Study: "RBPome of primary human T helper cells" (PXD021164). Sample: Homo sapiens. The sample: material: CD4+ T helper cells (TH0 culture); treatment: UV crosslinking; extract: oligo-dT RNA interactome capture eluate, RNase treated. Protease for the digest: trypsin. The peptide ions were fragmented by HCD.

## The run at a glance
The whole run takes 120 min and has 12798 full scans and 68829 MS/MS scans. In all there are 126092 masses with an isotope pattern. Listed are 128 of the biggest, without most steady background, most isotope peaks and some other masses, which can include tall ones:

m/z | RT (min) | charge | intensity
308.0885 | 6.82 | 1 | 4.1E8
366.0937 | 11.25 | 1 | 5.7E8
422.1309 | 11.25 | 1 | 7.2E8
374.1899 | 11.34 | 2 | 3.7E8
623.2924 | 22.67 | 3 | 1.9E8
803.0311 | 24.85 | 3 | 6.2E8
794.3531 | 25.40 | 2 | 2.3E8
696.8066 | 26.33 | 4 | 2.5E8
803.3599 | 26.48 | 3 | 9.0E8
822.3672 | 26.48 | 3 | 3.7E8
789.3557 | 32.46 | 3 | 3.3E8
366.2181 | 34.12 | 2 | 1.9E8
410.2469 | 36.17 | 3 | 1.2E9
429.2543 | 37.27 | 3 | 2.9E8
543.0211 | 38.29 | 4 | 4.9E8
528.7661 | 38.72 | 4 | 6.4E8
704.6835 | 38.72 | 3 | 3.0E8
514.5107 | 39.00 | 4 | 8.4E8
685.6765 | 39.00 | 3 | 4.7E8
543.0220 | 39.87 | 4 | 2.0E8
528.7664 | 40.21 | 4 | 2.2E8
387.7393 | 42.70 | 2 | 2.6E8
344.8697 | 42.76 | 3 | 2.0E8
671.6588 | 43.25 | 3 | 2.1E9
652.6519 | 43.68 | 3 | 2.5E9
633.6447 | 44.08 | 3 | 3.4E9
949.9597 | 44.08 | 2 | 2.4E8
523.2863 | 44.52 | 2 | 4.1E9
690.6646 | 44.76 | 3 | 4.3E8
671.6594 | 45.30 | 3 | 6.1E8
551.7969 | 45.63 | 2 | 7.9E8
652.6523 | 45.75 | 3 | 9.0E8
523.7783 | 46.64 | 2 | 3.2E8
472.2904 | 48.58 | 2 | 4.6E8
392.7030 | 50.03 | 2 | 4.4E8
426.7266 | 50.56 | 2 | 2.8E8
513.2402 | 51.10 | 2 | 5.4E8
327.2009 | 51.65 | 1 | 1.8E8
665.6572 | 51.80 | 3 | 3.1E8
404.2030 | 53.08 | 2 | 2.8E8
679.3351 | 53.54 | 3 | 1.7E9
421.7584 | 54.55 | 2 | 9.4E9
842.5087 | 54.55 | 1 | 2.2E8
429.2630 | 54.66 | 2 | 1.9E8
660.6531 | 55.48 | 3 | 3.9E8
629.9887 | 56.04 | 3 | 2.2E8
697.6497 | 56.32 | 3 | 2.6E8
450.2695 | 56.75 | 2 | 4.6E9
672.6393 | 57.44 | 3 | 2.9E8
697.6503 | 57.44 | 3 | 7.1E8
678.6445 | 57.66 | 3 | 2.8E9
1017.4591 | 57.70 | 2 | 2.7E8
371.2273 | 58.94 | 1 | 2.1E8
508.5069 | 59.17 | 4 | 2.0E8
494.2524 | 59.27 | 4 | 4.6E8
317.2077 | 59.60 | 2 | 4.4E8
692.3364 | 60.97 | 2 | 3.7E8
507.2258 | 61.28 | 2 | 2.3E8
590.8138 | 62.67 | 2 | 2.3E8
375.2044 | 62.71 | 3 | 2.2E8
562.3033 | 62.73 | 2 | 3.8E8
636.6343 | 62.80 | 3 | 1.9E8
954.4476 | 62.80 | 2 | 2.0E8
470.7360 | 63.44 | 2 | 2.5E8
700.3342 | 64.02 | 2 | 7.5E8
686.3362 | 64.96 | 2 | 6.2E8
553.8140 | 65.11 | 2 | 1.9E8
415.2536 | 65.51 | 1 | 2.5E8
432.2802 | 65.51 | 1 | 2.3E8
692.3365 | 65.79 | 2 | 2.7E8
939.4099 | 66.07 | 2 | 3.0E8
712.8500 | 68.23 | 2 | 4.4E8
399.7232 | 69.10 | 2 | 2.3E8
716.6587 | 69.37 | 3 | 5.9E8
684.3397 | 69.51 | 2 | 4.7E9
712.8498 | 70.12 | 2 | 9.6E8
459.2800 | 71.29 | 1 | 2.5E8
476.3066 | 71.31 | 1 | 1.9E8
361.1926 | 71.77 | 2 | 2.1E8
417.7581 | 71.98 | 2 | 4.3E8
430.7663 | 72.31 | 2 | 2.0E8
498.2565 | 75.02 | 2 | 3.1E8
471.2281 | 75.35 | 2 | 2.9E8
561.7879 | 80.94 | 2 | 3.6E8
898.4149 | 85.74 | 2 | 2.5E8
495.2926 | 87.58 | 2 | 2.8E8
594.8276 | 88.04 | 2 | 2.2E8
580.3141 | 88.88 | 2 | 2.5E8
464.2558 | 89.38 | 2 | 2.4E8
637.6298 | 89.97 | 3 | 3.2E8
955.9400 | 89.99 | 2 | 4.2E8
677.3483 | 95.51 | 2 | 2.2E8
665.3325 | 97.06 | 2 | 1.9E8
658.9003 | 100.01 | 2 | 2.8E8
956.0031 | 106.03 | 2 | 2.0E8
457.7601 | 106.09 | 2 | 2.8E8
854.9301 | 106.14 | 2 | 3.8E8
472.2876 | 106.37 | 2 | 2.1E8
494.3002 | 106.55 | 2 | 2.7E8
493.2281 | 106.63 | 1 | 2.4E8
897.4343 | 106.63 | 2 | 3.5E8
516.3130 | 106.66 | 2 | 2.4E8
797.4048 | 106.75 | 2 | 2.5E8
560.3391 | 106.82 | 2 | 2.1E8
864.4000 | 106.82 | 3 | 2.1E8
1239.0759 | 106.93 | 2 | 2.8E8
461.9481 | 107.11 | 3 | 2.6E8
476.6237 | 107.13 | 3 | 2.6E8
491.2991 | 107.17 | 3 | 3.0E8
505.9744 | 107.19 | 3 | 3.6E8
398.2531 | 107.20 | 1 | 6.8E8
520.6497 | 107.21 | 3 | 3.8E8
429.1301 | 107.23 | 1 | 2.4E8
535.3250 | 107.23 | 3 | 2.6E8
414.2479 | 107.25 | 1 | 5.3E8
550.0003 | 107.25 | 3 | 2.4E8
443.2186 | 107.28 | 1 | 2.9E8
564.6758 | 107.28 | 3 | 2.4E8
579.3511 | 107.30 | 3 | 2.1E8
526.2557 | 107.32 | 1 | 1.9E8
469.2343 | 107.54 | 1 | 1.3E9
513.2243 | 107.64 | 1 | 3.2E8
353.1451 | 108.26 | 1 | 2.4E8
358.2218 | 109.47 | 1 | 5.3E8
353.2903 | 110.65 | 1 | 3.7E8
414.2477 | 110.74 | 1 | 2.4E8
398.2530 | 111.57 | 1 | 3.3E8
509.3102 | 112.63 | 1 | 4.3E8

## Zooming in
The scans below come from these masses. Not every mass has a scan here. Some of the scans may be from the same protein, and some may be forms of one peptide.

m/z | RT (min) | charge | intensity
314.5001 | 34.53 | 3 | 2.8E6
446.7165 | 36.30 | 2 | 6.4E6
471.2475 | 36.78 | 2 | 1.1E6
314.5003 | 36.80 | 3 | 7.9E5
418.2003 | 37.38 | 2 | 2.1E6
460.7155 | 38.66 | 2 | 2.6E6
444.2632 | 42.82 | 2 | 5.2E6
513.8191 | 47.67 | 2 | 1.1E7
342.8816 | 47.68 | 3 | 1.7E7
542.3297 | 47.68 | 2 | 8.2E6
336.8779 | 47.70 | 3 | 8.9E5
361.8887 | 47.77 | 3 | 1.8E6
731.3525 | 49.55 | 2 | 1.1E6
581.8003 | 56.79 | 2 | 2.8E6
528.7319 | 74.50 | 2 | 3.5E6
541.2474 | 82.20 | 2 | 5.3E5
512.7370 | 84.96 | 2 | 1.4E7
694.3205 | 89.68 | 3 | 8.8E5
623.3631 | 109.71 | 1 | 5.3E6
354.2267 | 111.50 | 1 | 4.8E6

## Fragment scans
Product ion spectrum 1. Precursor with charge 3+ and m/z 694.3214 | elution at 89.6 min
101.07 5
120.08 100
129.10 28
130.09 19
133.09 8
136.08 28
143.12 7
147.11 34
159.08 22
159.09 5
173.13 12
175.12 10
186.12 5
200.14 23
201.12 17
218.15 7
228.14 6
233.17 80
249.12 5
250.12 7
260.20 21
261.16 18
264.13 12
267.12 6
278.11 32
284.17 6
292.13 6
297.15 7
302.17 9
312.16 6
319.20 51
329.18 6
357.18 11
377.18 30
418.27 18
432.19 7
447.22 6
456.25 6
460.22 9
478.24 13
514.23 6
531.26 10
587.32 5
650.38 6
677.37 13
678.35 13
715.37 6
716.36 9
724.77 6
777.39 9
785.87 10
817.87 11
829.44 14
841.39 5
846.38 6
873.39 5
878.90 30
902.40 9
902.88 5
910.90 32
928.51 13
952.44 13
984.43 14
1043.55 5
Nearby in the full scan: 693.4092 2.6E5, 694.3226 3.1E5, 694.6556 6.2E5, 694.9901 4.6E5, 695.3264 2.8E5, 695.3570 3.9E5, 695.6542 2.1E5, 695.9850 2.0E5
Possible sequences:
#1 LFE[Carbamidomethyl]C[Carbamidomethyl]DRDQM[Oxidation]YYNLLK (35%)
Source protein: Leucine-rich PPR motif-containing protein, mitochondrial (LRPPRC, P42704), if the peptide is right
Peak labels: 147.11 (y1), 260.20 (y2), 650.38 (y5), 817.87 (y12++), 910.90 (y13++), 984.43 (y14++), 261.16 (b2), 447.22 (b3), 129.10 (y1-H2O), 130.09 (y1-NH3), 785.87 (y12-CH4SO++), 878.90 (y13-CH4SO++), 952.44 (y14-CH4SO++), 233.17 (a2), 101.07 (imm(Q)), 120.08 (imm(F)), 136.08 (imm(Y))

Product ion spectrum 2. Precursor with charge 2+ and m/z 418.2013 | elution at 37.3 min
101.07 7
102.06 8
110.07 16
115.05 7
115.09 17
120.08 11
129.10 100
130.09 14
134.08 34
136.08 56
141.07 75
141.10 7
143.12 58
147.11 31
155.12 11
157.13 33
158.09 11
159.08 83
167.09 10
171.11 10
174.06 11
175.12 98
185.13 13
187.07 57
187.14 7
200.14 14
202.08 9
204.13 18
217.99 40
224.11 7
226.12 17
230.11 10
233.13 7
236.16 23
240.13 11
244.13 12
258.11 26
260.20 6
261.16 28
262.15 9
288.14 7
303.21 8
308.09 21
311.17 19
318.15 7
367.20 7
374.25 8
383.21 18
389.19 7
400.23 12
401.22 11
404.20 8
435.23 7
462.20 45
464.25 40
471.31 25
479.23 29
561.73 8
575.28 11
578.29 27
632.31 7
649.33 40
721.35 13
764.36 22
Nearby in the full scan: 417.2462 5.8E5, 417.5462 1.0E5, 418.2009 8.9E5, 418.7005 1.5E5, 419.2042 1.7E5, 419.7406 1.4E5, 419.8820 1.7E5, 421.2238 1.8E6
Possible sequences:
#1 ADAVW[Dioxidation]NK (90%)
Source protein: Leucine-rich PPR motif-containing protein, mitochondrial (LRPPRC, P42704)
Peak labels: 147.11 (y1), 261.16 (y2), 479.23 (y3), 578.29 (y4), 649.33 (y5), 764.36 (y6), 187.07 (b2), 258.11 (b3), 129.10 (y1-H2O), 130.09 (y1-NH3), 462.20 (y3-NH3), 632.31 (y5-NH3), 159.08 (a2), 230.11 (a3)

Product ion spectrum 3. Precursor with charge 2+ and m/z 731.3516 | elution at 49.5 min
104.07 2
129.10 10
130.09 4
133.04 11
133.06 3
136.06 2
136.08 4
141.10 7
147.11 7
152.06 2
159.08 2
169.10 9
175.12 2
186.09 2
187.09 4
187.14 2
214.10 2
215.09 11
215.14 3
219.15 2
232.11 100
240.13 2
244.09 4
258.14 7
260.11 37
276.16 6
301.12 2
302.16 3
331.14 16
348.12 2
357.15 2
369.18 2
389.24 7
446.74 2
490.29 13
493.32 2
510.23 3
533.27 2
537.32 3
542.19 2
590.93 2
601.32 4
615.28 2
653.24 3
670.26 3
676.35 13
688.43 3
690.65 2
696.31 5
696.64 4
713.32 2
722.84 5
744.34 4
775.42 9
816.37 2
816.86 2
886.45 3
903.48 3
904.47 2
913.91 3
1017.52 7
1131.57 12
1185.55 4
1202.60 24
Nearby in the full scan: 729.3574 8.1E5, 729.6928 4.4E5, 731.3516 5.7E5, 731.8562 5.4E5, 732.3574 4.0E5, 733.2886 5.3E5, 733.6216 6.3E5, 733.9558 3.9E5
Possible sequences:
#1 C[Carbamidomethyl]VANNQVE[Carbamidomethyl]TLEK (90%)
Source protein: Leucine-rich PPR motif-containing protein, mitochondrial (LRPPRC, P42704)
Peak labels: 147.11 (y1), 276.16 (y2), 389.24 (y3), 490.29 (y4), 676.35 (y5), 775.42 (y6), 903.48 (y7), 1017.52 (y8), 1131.57 (y9), 1202.60 (y10), 260.11 (b2), 331.14 (b3), 129.10 (y1-H2O), 130.09 (y1-NH3), 258.14 (y2-H2O), 886.45 (y7-NH3), 670.26 (b6-NH3), 133.04 (a1), 232.11 (a2), 722.84 (parent-NH3++), 186.09 (internal AN), 187.14 (internal TL-CO), 215.14 (internal TL), 357.15 (internal NNQ)

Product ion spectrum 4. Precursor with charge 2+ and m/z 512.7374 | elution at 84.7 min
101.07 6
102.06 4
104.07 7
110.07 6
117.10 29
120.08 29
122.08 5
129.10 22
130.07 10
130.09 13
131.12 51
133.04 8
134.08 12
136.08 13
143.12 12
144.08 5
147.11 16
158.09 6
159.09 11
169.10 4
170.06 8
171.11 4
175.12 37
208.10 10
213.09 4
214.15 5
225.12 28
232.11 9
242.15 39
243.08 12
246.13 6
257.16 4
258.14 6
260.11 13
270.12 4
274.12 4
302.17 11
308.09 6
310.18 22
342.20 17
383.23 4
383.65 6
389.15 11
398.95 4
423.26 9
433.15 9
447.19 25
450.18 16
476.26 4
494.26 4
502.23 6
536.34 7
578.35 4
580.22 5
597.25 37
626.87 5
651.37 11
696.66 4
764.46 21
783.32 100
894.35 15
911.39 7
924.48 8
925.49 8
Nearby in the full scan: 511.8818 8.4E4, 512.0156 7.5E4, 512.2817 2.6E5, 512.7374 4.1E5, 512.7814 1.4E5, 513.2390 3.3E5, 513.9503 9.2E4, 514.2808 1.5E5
Possible sequences:
#1 LQWFC[Carbamidomethyl]DR (98%)
Source protein: Leucine-rich PPR motif-containing protein, mitochondrial (LRPPRC, P42704)
Peak labels: 175.12 (y1), 450.18 (y3), 597.25 (y4), 783.32 (y5), 911.39 (y6), 242.15 (b2), 158.09 (y1-NH3), 433.15 (y3-NH3), 580.22 (y4-NH3), 383.65 (y5-NH3++), 894.35 (y6-NH3), 447.19 (y6-H2O++), 225.12 (b2-NH3), 214.15 (a2), 101.07 (imm(Q)), 120.08 (imm(F)), 133.04 (imm(C(cam))), 159.09 (imm(W))
Probably co-isolated: VC[Carbamidomethyl]LDIIYK [z=2] - 147.11 (y1), 260.11 (b2), 310.18 (y2), 423.26 (y3), 536.34 (y4), 651.37 (y5), 764.46 (y6), 924.48 (y7)

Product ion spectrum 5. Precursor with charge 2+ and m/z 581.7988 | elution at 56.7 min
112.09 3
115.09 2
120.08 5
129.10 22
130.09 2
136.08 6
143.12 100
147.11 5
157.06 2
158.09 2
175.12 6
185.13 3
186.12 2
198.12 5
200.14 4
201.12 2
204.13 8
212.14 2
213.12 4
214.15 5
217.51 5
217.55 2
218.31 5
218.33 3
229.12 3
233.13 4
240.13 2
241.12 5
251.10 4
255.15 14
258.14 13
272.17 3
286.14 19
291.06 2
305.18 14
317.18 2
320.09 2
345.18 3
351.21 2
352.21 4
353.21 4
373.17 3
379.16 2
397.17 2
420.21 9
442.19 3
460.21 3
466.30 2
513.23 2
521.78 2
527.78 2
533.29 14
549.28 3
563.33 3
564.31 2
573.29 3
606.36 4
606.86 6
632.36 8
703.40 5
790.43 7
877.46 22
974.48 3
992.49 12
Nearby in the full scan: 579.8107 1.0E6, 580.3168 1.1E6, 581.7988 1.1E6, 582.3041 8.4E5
Possible sequences:
#1 [Carbamidomethyl]-LDSSAVLDTGK (85%)
Source protein: Leucine-rich PPR motif-containing protein, mitochondrial (LRPPRC, P42704)
Peak labels: 147.11 (y1), 204.13 (y2), 305.18 (y3), 420.21 (y4), 533.29 (y5), 632.36 (y6), 703.40 (y7), 352.21 (y7++), 790.43 (y8), 877.46 (y9), 992.49 (y10), 286.14 (b2), 373.17 (b3), 460.21 (b4), 129.10 (y1-H2O), 130.09 (y1-NH3), 186.12 (y2-H2O), 974.48 (y10-H2O), 442.19 (b4-H2O), 513.23 (b5-H2O), 143.12 (a1), 258.14 (a2), 345.18 (a3), 573.29 (parent-NH3++), 201.12 (internal LD-CO), 229.12 (internal LD)

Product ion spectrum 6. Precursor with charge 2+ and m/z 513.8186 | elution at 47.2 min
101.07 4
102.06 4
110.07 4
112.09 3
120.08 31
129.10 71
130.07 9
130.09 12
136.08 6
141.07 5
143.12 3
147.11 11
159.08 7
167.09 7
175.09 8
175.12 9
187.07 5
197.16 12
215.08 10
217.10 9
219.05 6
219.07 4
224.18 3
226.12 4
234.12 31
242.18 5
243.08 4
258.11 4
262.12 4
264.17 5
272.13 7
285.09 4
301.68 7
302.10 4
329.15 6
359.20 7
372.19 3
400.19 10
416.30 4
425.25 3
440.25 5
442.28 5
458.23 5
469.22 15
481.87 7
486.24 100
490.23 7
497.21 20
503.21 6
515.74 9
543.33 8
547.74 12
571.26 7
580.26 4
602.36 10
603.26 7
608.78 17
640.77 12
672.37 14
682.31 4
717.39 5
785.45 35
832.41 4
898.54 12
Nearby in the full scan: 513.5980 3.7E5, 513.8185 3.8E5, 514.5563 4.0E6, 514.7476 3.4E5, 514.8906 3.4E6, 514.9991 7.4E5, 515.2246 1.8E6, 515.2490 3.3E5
Possible sequences:
#1 KIIETPGIR (90%)
Source protein: Leucine-rich PPR motif-containing protein, mitochondrial (LRPPRC, P42704)
Peak labels: 175.12 (y1), 442.28 (y4), 543.33 (y5), 672.37 (y6), 785.45 (y7), 898.54 (y8), 242.18 (b2), 425.25 (y4-NH3), 224.18 (b2-H2O), 102.06 (imm(E)), 112.09 (imm(R-NH3))

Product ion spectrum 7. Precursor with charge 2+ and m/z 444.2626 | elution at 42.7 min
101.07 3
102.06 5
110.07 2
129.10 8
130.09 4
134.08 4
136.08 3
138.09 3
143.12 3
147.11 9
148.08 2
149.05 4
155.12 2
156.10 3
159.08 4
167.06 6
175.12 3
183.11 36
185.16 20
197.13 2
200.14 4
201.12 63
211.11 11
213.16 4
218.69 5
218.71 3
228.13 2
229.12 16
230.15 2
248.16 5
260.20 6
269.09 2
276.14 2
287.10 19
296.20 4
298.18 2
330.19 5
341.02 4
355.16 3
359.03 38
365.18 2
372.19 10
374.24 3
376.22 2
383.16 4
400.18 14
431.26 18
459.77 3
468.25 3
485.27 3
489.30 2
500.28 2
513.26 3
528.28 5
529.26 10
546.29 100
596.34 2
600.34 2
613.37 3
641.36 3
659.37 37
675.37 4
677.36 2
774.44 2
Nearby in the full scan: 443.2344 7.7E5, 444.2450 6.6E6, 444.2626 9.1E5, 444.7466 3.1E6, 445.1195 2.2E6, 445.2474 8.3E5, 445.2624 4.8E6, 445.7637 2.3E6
Possible sequences:
#1 LVE[Carbamidomethyl]LTQK (35%)
Source protein: Leucine-rich PPR motif-containing protein, mitochondrial (LRPPRC, P42704) (or a close relative), if the peptide is right
Peak labels: 147.11 (y1), 376.22 (y3), 489.30 (y4), 675.37 (y5), 774.44 (y6), 213.16 (b2), 129.10 (y1-H2O), 130.09 (y1-NH3), 185.16 (a2), 101.07 (imm(Q))

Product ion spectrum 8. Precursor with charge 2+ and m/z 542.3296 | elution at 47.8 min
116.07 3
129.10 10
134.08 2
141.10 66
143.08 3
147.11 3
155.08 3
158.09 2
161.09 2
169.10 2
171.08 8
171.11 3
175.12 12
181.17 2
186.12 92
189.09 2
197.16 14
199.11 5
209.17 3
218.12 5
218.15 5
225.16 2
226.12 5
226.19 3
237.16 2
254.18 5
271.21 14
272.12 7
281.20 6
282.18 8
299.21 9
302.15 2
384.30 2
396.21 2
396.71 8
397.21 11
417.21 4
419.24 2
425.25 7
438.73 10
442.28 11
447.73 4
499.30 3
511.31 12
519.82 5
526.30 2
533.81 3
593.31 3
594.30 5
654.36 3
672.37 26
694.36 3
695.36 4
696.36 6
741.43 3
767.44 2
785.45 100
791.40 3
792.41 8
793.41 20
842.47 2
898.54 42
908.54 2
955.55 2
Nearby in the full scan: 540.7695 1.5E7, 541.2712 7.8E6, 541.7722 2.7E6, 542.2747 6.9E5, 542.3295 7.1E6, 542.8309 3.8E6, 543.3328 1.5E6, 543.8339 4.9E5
Against scan 6, the neutral mass is about 57.02 Da heavier. The peaks in common include scan 6's y1, y4, y6, y7 and y8. Moved by the same mass: that scan's b2 to 299.21.
Possible sequences:
#1 [Carbamidomethyl]-KIIETPGIR (60%)
#2 K[Carbamidomethyl]IIETPGIR (25%)
The site of the modification is ambiguous.
Source protein: Leucine-rich PPR motif-containing protein, mitochondrial (LRPPRC, P42704)
Peak labels (top candidate): 175.12 (y1), 442.28 (y4), 672.37 (y6), 785.45 (y7), 898.54 (y8), 186.12 (b1), 299.21 (b2), 158.09 (y1-NH3), 425.25 (y4-NH3), 526.30 (y5-NH3), 654.36 (y6-H2O), 767.44 (y7-H2O), 281.20 (b2-H2O), 282.18 (b2-NH3), 271.21 (a2), 384.30 (a3), 533.81 (parent-NH3++), 155.08 (internal PG), 171.11 (internal GI), 199.11 (internal TP)

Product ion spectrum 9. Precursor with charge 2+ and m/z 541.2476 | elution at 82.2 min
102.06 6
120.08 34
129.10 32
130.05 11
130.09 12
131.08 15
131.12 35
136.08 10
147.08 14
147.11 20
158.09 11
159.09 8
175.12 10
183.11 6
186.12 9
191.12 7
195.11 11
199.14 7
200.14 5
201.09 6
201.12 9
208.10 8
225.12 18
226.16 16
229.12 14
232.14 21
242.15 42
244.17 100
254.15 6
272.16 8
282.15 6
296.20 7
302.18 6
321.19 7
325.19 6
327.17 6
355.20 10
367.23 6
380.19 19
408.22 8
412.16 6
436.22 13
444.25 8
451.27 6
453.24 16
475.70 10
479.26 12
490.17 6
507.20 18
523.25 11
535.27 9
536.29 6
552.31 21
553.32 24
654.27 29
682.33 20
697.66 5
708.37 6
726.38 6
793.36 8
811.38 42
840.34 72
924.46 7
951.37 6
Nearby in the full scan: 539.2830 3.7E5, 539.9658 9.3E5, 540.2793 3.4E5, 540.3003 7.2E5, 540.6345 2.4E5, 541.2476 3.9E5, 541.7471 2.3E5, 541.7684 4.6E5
Compared with scan 4, the neutral mass is about 57.02 Da heavier. The peaks in common include scan 4's b2 and y1. Moved by the same mass: that scan's y3 to 507.20, y4 to 654.27, y5 to 840.34.
Possible sequences:
#1 LQWFC[Carbamidomethyl]D[Carbamidomethyl]R (60%)
Source protein: Leucine-rich PPR motif-containing protein, mitochondrial (LRPPRC, P42704), if the peptide is right
Peak labels: 175.12 (y1), 507.20 (y3), 654.27 (y4), 840.34 (y5), 242.15 (b2), 158.09 (y1-NH3), 490.17 (y3-NH3), 412.16 (y5-NH3++), 951.37 (y6-NH3), 475.70 (y6-H2O++), 225.12 (b2-NH3), 120.08 (imm(F)), 159.09 (imm(W))

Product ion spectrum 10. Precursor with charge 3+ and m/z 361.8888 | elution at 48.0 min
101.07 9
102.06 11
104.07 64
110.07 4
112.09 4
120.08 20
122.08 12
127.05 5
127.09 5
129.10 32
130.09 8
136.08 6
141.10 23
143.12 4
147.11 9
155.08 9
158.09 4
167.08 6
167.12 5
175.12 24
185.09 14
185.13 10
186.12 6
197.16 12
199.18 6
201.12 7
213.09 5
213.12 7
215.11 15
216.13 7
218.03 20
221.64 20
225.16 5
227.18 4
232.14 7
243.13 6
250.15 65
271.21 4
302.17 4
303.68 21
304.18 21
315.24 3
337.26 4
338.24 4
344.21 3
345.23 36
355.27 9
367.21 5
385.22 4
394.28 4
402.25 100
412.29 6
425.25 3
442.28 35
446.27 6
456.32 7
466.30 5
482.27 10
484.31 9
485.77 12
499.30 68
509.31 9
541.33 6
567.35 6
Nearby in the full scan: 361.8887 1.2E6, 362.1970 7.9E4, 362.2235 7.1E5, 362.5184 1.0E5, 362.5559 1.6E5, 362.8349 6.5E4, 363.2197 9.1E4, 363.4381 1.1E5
Possible sequences: no reliable match

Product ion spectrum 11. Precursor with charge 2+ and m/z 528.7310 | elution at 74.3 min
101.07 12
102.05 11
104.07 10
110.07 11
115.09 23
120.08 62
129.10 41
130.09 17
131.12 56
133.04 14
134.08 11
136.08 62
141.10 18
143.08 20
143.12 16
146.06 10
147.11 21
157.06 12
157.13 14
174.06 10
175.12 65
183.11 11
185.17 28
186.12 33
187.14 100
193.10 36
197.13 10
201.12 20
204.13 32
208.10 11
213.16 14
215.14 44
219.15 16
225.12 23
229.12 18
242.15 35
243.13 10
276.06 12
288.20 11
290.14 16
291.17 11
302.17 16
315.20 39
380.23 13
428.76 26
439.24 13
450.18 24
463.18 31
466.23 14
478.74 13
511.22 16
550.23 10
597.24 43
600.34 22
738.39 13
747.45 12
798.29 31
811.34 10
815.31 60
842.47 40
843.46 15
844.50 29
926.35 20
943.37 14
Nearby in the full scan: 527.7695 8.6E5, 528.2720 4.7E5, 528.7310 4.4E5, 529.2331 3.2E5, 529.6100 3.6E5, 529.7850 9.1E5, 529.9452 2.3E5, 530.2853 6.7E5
Against scan 4, this peptide measures about 31.99 Da heavier. Shared peaks include that scan's b2, y1, y3 and y4. Moved by the same mass: that scan's y5 to 815.31, y6 to 943.37.
Possible sequences:
#1 LQW[Dioxidation]FC[Carbamidomethyl]DR (90%)
Source protein: Leucine-rich PPR motif-containing protein, mitochondrial (LRPPRC, P42704)
Peak labels: 175.12 (y1), 290.14 (y2), 450.18 (y3), 597.24 (y4), 815.31 (y5), 943.37 (y6), 242.15 (b2), 798.29 (y5-NH3), 926.35 (y6-NH3), 463.18 (y6-H2O++), 225.12 (b2-NH3), 101.07 (imm(Q)), 120.08 (imm(F)), 133.04 (imm(C(cam)))

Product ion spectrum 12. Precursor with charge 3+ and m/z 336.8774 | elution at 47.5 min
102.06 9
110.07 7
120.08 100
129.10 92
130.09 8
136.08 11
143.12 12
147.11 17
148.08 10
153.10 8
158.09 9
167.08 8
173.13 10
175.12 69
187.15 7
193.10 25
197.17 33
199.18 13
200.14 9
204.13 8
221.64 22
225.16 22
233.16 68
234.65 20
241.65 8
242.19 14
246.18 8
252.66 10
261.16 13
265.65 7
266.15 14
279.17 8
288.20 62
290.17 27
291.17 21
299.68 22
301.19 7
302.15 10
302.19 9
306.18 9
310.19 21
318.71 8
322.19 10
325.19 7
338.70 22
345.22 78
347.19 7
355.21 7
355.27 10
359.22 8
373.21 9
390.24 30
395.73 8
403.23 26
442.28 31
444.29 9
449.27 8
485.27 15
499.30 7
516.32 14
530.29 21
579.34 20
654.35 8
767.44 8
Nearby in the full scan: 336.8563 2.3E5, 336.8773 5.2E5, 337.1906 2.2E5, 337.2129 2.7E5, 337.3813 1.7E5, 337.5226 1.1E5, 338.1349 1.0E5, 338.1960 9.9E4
Possible sequences:
#1 KIIE[Dehydrated]TPGIR (50%)
#2 KIIET[Dehydrated]PGIR (40%)
The site of the modification is ambiguous.
Source protein: Leucine-rich PPR motif-containing protein, mitochondrial (LRPPRC, P42704)
Peak labels (top candidate): 175.12 (y1), 288.20 (y2), 345.22 (y3), 442.28 (y4), 221.64 (y4++), 654.35 (y6), 767.44 (y7), 242.19 (b2), 355.27 (b3), 158.09 (y1-NH3), 225.16 (b2-NH3), 449.27 (b4-NH3)

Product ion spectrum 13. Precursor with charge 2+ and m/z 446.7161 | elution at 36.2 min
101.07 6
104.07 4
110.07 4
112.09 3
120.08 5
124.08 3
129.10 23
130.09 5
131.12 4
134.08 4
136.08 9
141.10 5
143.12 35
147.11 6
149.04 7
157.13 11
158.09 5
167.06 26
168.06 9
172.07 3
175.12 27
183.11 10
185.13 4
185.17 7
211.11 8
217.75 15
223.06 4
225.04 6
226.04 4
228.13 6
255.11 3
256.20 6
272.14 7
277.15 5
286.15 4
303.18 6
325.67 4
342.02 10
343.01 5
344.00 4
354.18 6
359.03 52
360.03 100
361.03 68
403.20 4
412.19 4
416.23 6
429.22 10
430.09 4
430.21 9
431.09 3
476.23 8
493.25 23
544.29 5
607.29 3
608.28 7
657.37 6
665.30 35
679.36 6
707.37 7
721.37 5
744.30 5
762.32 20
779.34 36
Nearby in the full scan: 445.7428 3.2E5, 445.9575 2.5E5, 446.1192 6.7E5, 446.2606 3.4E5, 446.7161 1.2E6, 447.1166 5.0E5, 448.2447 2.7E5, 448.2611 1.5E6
Possible sequences:
#1 INGDW[Trp->Kynurenin]QR (90%)
Source protein: Leucine-rich PPR motif-containing protein, mitochondrial (LRPPRC, P42704)
Peak labels: 175.12 (y1), 303.18 (y2), 493.25 (y3), 608.28 (y4), 665.30 (y5), 779.34 (y6), 228.13 (b2), 158.09 (y1-NH3), 286.15 (y2-NH3), 476.23 (y3-NH3), 762.32 (y6-NH3), 211.11 (b2-NH3), 101.07 (imm(Q)), 112.09 (imm(R-NH3))

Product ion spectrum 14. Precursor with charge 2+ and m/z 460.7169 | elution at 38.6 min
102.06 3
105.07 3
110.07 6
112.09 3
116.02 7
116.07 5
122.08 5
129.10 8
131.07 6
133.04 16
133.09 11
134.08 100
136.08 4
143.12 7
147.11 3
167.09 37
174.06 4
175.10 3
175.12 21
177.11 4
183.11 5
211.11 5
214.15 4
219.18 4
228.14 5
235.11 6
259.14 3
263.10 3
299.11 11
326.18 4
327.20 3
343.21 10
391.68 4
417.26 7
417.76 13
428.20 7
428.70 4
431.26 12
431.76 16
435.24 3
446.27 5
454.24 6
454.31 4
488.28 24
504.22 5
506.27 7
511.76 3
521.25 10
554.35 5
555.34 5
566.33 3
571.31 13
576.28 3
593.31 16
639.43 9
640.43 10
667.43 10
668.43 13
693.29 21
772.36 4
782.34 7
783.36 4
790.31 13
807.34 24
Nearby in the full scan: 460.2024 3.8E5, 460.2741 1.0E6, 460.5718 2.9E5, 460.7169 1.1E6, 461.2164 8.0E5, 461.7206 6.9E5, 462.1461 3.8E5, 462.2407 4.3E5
Relative to scan 13, this peptide measures about 28.00 Da heavier. The peaks in common include that scan's b2 and y1. Moved by the same mass: scan 13's y3 to 521.25, y5 to 693.29, y6 to 807.34.
Possible sequences:
#1 INGDW[Dioxidation]QR (90%)
Source protein: Leucine-rich PPR motif-containing protein, mitochondrial (LRPPRC, P42704)
Peak labels: 175.12 (y1), 521.25 (y3), 693.29 (y5), 807.34 (y6), 228.14 (b2), 504.22 (y3-NH3), 790.31 (y6-NH3), 211.11 (b2-NH3), 112.09 (imm(R-NH3))

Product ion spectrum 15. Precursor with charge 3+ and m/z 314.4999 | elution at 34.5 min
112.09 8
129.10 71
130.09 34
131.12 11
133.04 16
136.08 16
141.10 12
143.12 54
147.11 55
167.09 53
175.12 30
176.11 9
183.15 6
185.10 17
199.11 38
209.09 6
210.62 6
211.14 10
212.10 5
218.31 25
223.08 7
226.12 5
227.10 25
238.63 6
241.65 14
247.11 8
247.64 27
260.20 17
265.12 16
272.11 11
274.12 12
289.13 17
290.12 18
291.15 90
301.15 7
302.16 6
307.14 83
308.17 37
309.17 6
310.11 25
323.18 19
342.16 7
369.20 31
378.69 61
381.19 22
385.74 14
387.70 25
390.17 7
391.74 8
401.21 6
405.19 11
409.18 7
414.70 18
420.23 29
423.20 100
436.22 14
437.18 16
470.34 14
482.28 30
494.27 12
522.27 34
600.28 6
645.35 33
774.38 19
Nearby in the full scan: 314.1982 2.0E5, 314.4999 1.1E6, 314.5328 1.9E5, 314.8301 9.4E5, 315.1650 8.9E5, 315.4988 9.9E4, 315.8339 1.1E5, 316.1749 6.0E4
Possible sequences:
#1 IH[Carbamidomethyl]DVLC[Carbamidomethyl]K (75%)
Source protein: Leucine-rich PPR motif-containing protein, mitochondrial (LRPPRC, P42704), if the peptide is right
Peak labels: 147.11 (y1), 307.14 (y2), 420.23 (y3), 210.62 (y3++), 414.70 (y6++), 308.17 (b2), 423.20 (b3), 212.10 (b3++), 522.27 (b4), 129.10 (y1-H2O), 130.09 (y1-NH3), 289.13 (y2-H2O), 290.12 (y2-NH3), 405.19 (b3-H2O), 309.17 (b5-H2O++), 409.18 (internal H[Carbamidomethyl]DV), 133.04 (imm(C(cam)))

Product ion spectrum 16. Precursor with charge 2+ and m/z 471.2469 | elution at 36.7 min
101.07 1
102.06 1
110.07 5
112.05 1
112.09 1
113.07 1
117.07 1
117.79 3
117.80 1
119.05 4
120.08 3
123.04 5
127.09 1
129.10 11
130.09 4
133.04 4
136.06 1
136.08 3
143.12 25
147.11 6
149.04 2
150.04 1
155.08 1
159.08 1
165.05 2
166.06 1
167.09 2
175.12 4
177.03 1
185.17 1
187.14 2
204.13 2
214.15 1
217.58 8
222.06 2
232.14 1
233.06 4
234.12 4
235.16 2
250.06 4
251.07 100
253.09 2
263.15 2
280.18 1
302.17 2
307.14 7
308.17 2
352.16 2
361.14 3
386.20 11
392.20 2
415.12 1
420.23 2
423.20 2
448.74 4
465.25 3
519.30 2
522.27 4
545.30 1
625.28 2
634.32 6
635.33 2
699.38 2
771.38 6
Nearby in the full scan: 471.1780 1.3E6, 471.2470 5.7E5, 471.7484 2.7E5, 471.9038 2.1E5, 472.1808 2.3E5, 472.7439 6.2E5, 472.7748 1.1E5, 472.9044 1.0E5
Possible sequences:
#1 [Carbamidomethyl]-IHDVLC[Carbamidomethyl]K (90%)
Source protein: Leucine-rich PPR motif-containing protein, mitochondrial (LRPPRC, P42704)
Peak labels: 147.11 (y1), 307.14 (y2), 420.23 (y3), 519.30 (y4), 634.32 (y5), 771.38 (y6), 386.20 (y6++), 308.17 (b2), 423.20 (b3), 522.27 (b4), 129.10 (y1-H2O), 130.09 (y1-NH3), 143.12 (a1), 280.18 (a2), 352.16 (internal HDV), 465.25 (internal HDVL), 110.07 (imm(H)), 133.04 (imm(C(cam)))

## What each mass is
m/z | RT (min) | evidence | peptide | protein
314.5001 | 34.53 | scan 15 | IH[Carbamidomethyl]DVLC[Carbamidomethyl]K (uncertain) | LRPPRC, if the peptide is right
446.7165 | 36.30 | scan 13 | INGDW[Trp->Kynurenin]QR | LRPPRC
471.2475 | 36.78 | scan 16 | [Carbamidomethyl]-IHDVLC[Carbamidomethyl]K | LRPPRC
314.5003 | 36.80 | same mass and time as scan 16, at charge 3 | [Carbamidomethyl]-IHDVLC[Carbamidomethyl]K | LRPPRC
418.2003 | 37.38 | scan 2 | ADAVW[Dioxidation]NK | LRPPRC
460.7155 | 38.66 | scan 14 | INGDW[Dioxidation]QR | LRPPRC
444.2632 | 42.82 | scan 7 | LVE[Carbamidomethyl]LTQK (only a guess) | LRPPRC (or a close relative), if the peptide is right
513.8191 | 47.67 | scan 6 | KIIETPGIR | LRPPRC
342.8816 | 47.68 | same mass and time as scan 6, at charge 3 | KIIETPGIR | LRPPRC
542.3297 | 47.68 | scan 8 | [Carbamidomethyl]-KIIETPGIR (site uncertain) | LRPPRC
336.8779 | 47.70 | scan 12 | KIIE[Dehydrated]TPGIR (site uncertain) | LRPPRC
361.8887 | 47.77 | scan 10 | unknown | -
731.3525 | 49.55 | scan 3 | C[Carbamidomethyl]VANNQVE[Carbamidomethyl]TLEK | LRPPRC
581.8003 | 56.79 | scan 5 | [Carbamidomethyl]-LDSSAVLDTGK | LRPPRC
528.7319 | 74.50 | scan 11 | LQW[Dioxidation]FC[Carbamidomethyl]DR | LRPPRC
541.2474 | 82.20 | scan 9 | LQWFC[Carbamidomethyl]D[Carbamidomethyl]R (uncertain) | LRPPRC, if the peptide is right
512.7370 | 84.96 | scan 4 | LQWFC[Carbamidomethyl]DR | LRPPRC
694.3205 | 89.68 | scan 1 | LFE[Carbamidomethyl]C[Carbamidomethyl]DRDQM[Oxidation]YYNLLK (only a guess) | LRPPRC, if the peptide is right
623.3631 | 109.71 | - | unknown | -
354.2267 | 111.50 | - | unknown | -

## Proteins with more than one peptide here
- Scans 2, 3, 4, 5, 6, 8, 11, 12, 13, 14 and 16: 7 peptides of Leucine-rich PPR motif-containing protein, mitochondrial (LRPPRC, P42704). These scans cover residues 740-750, 858-864, 909-917, 923-941 and 967-980 of its 1394 residues. Scans 1, 7, 9 and 15 may belong here too.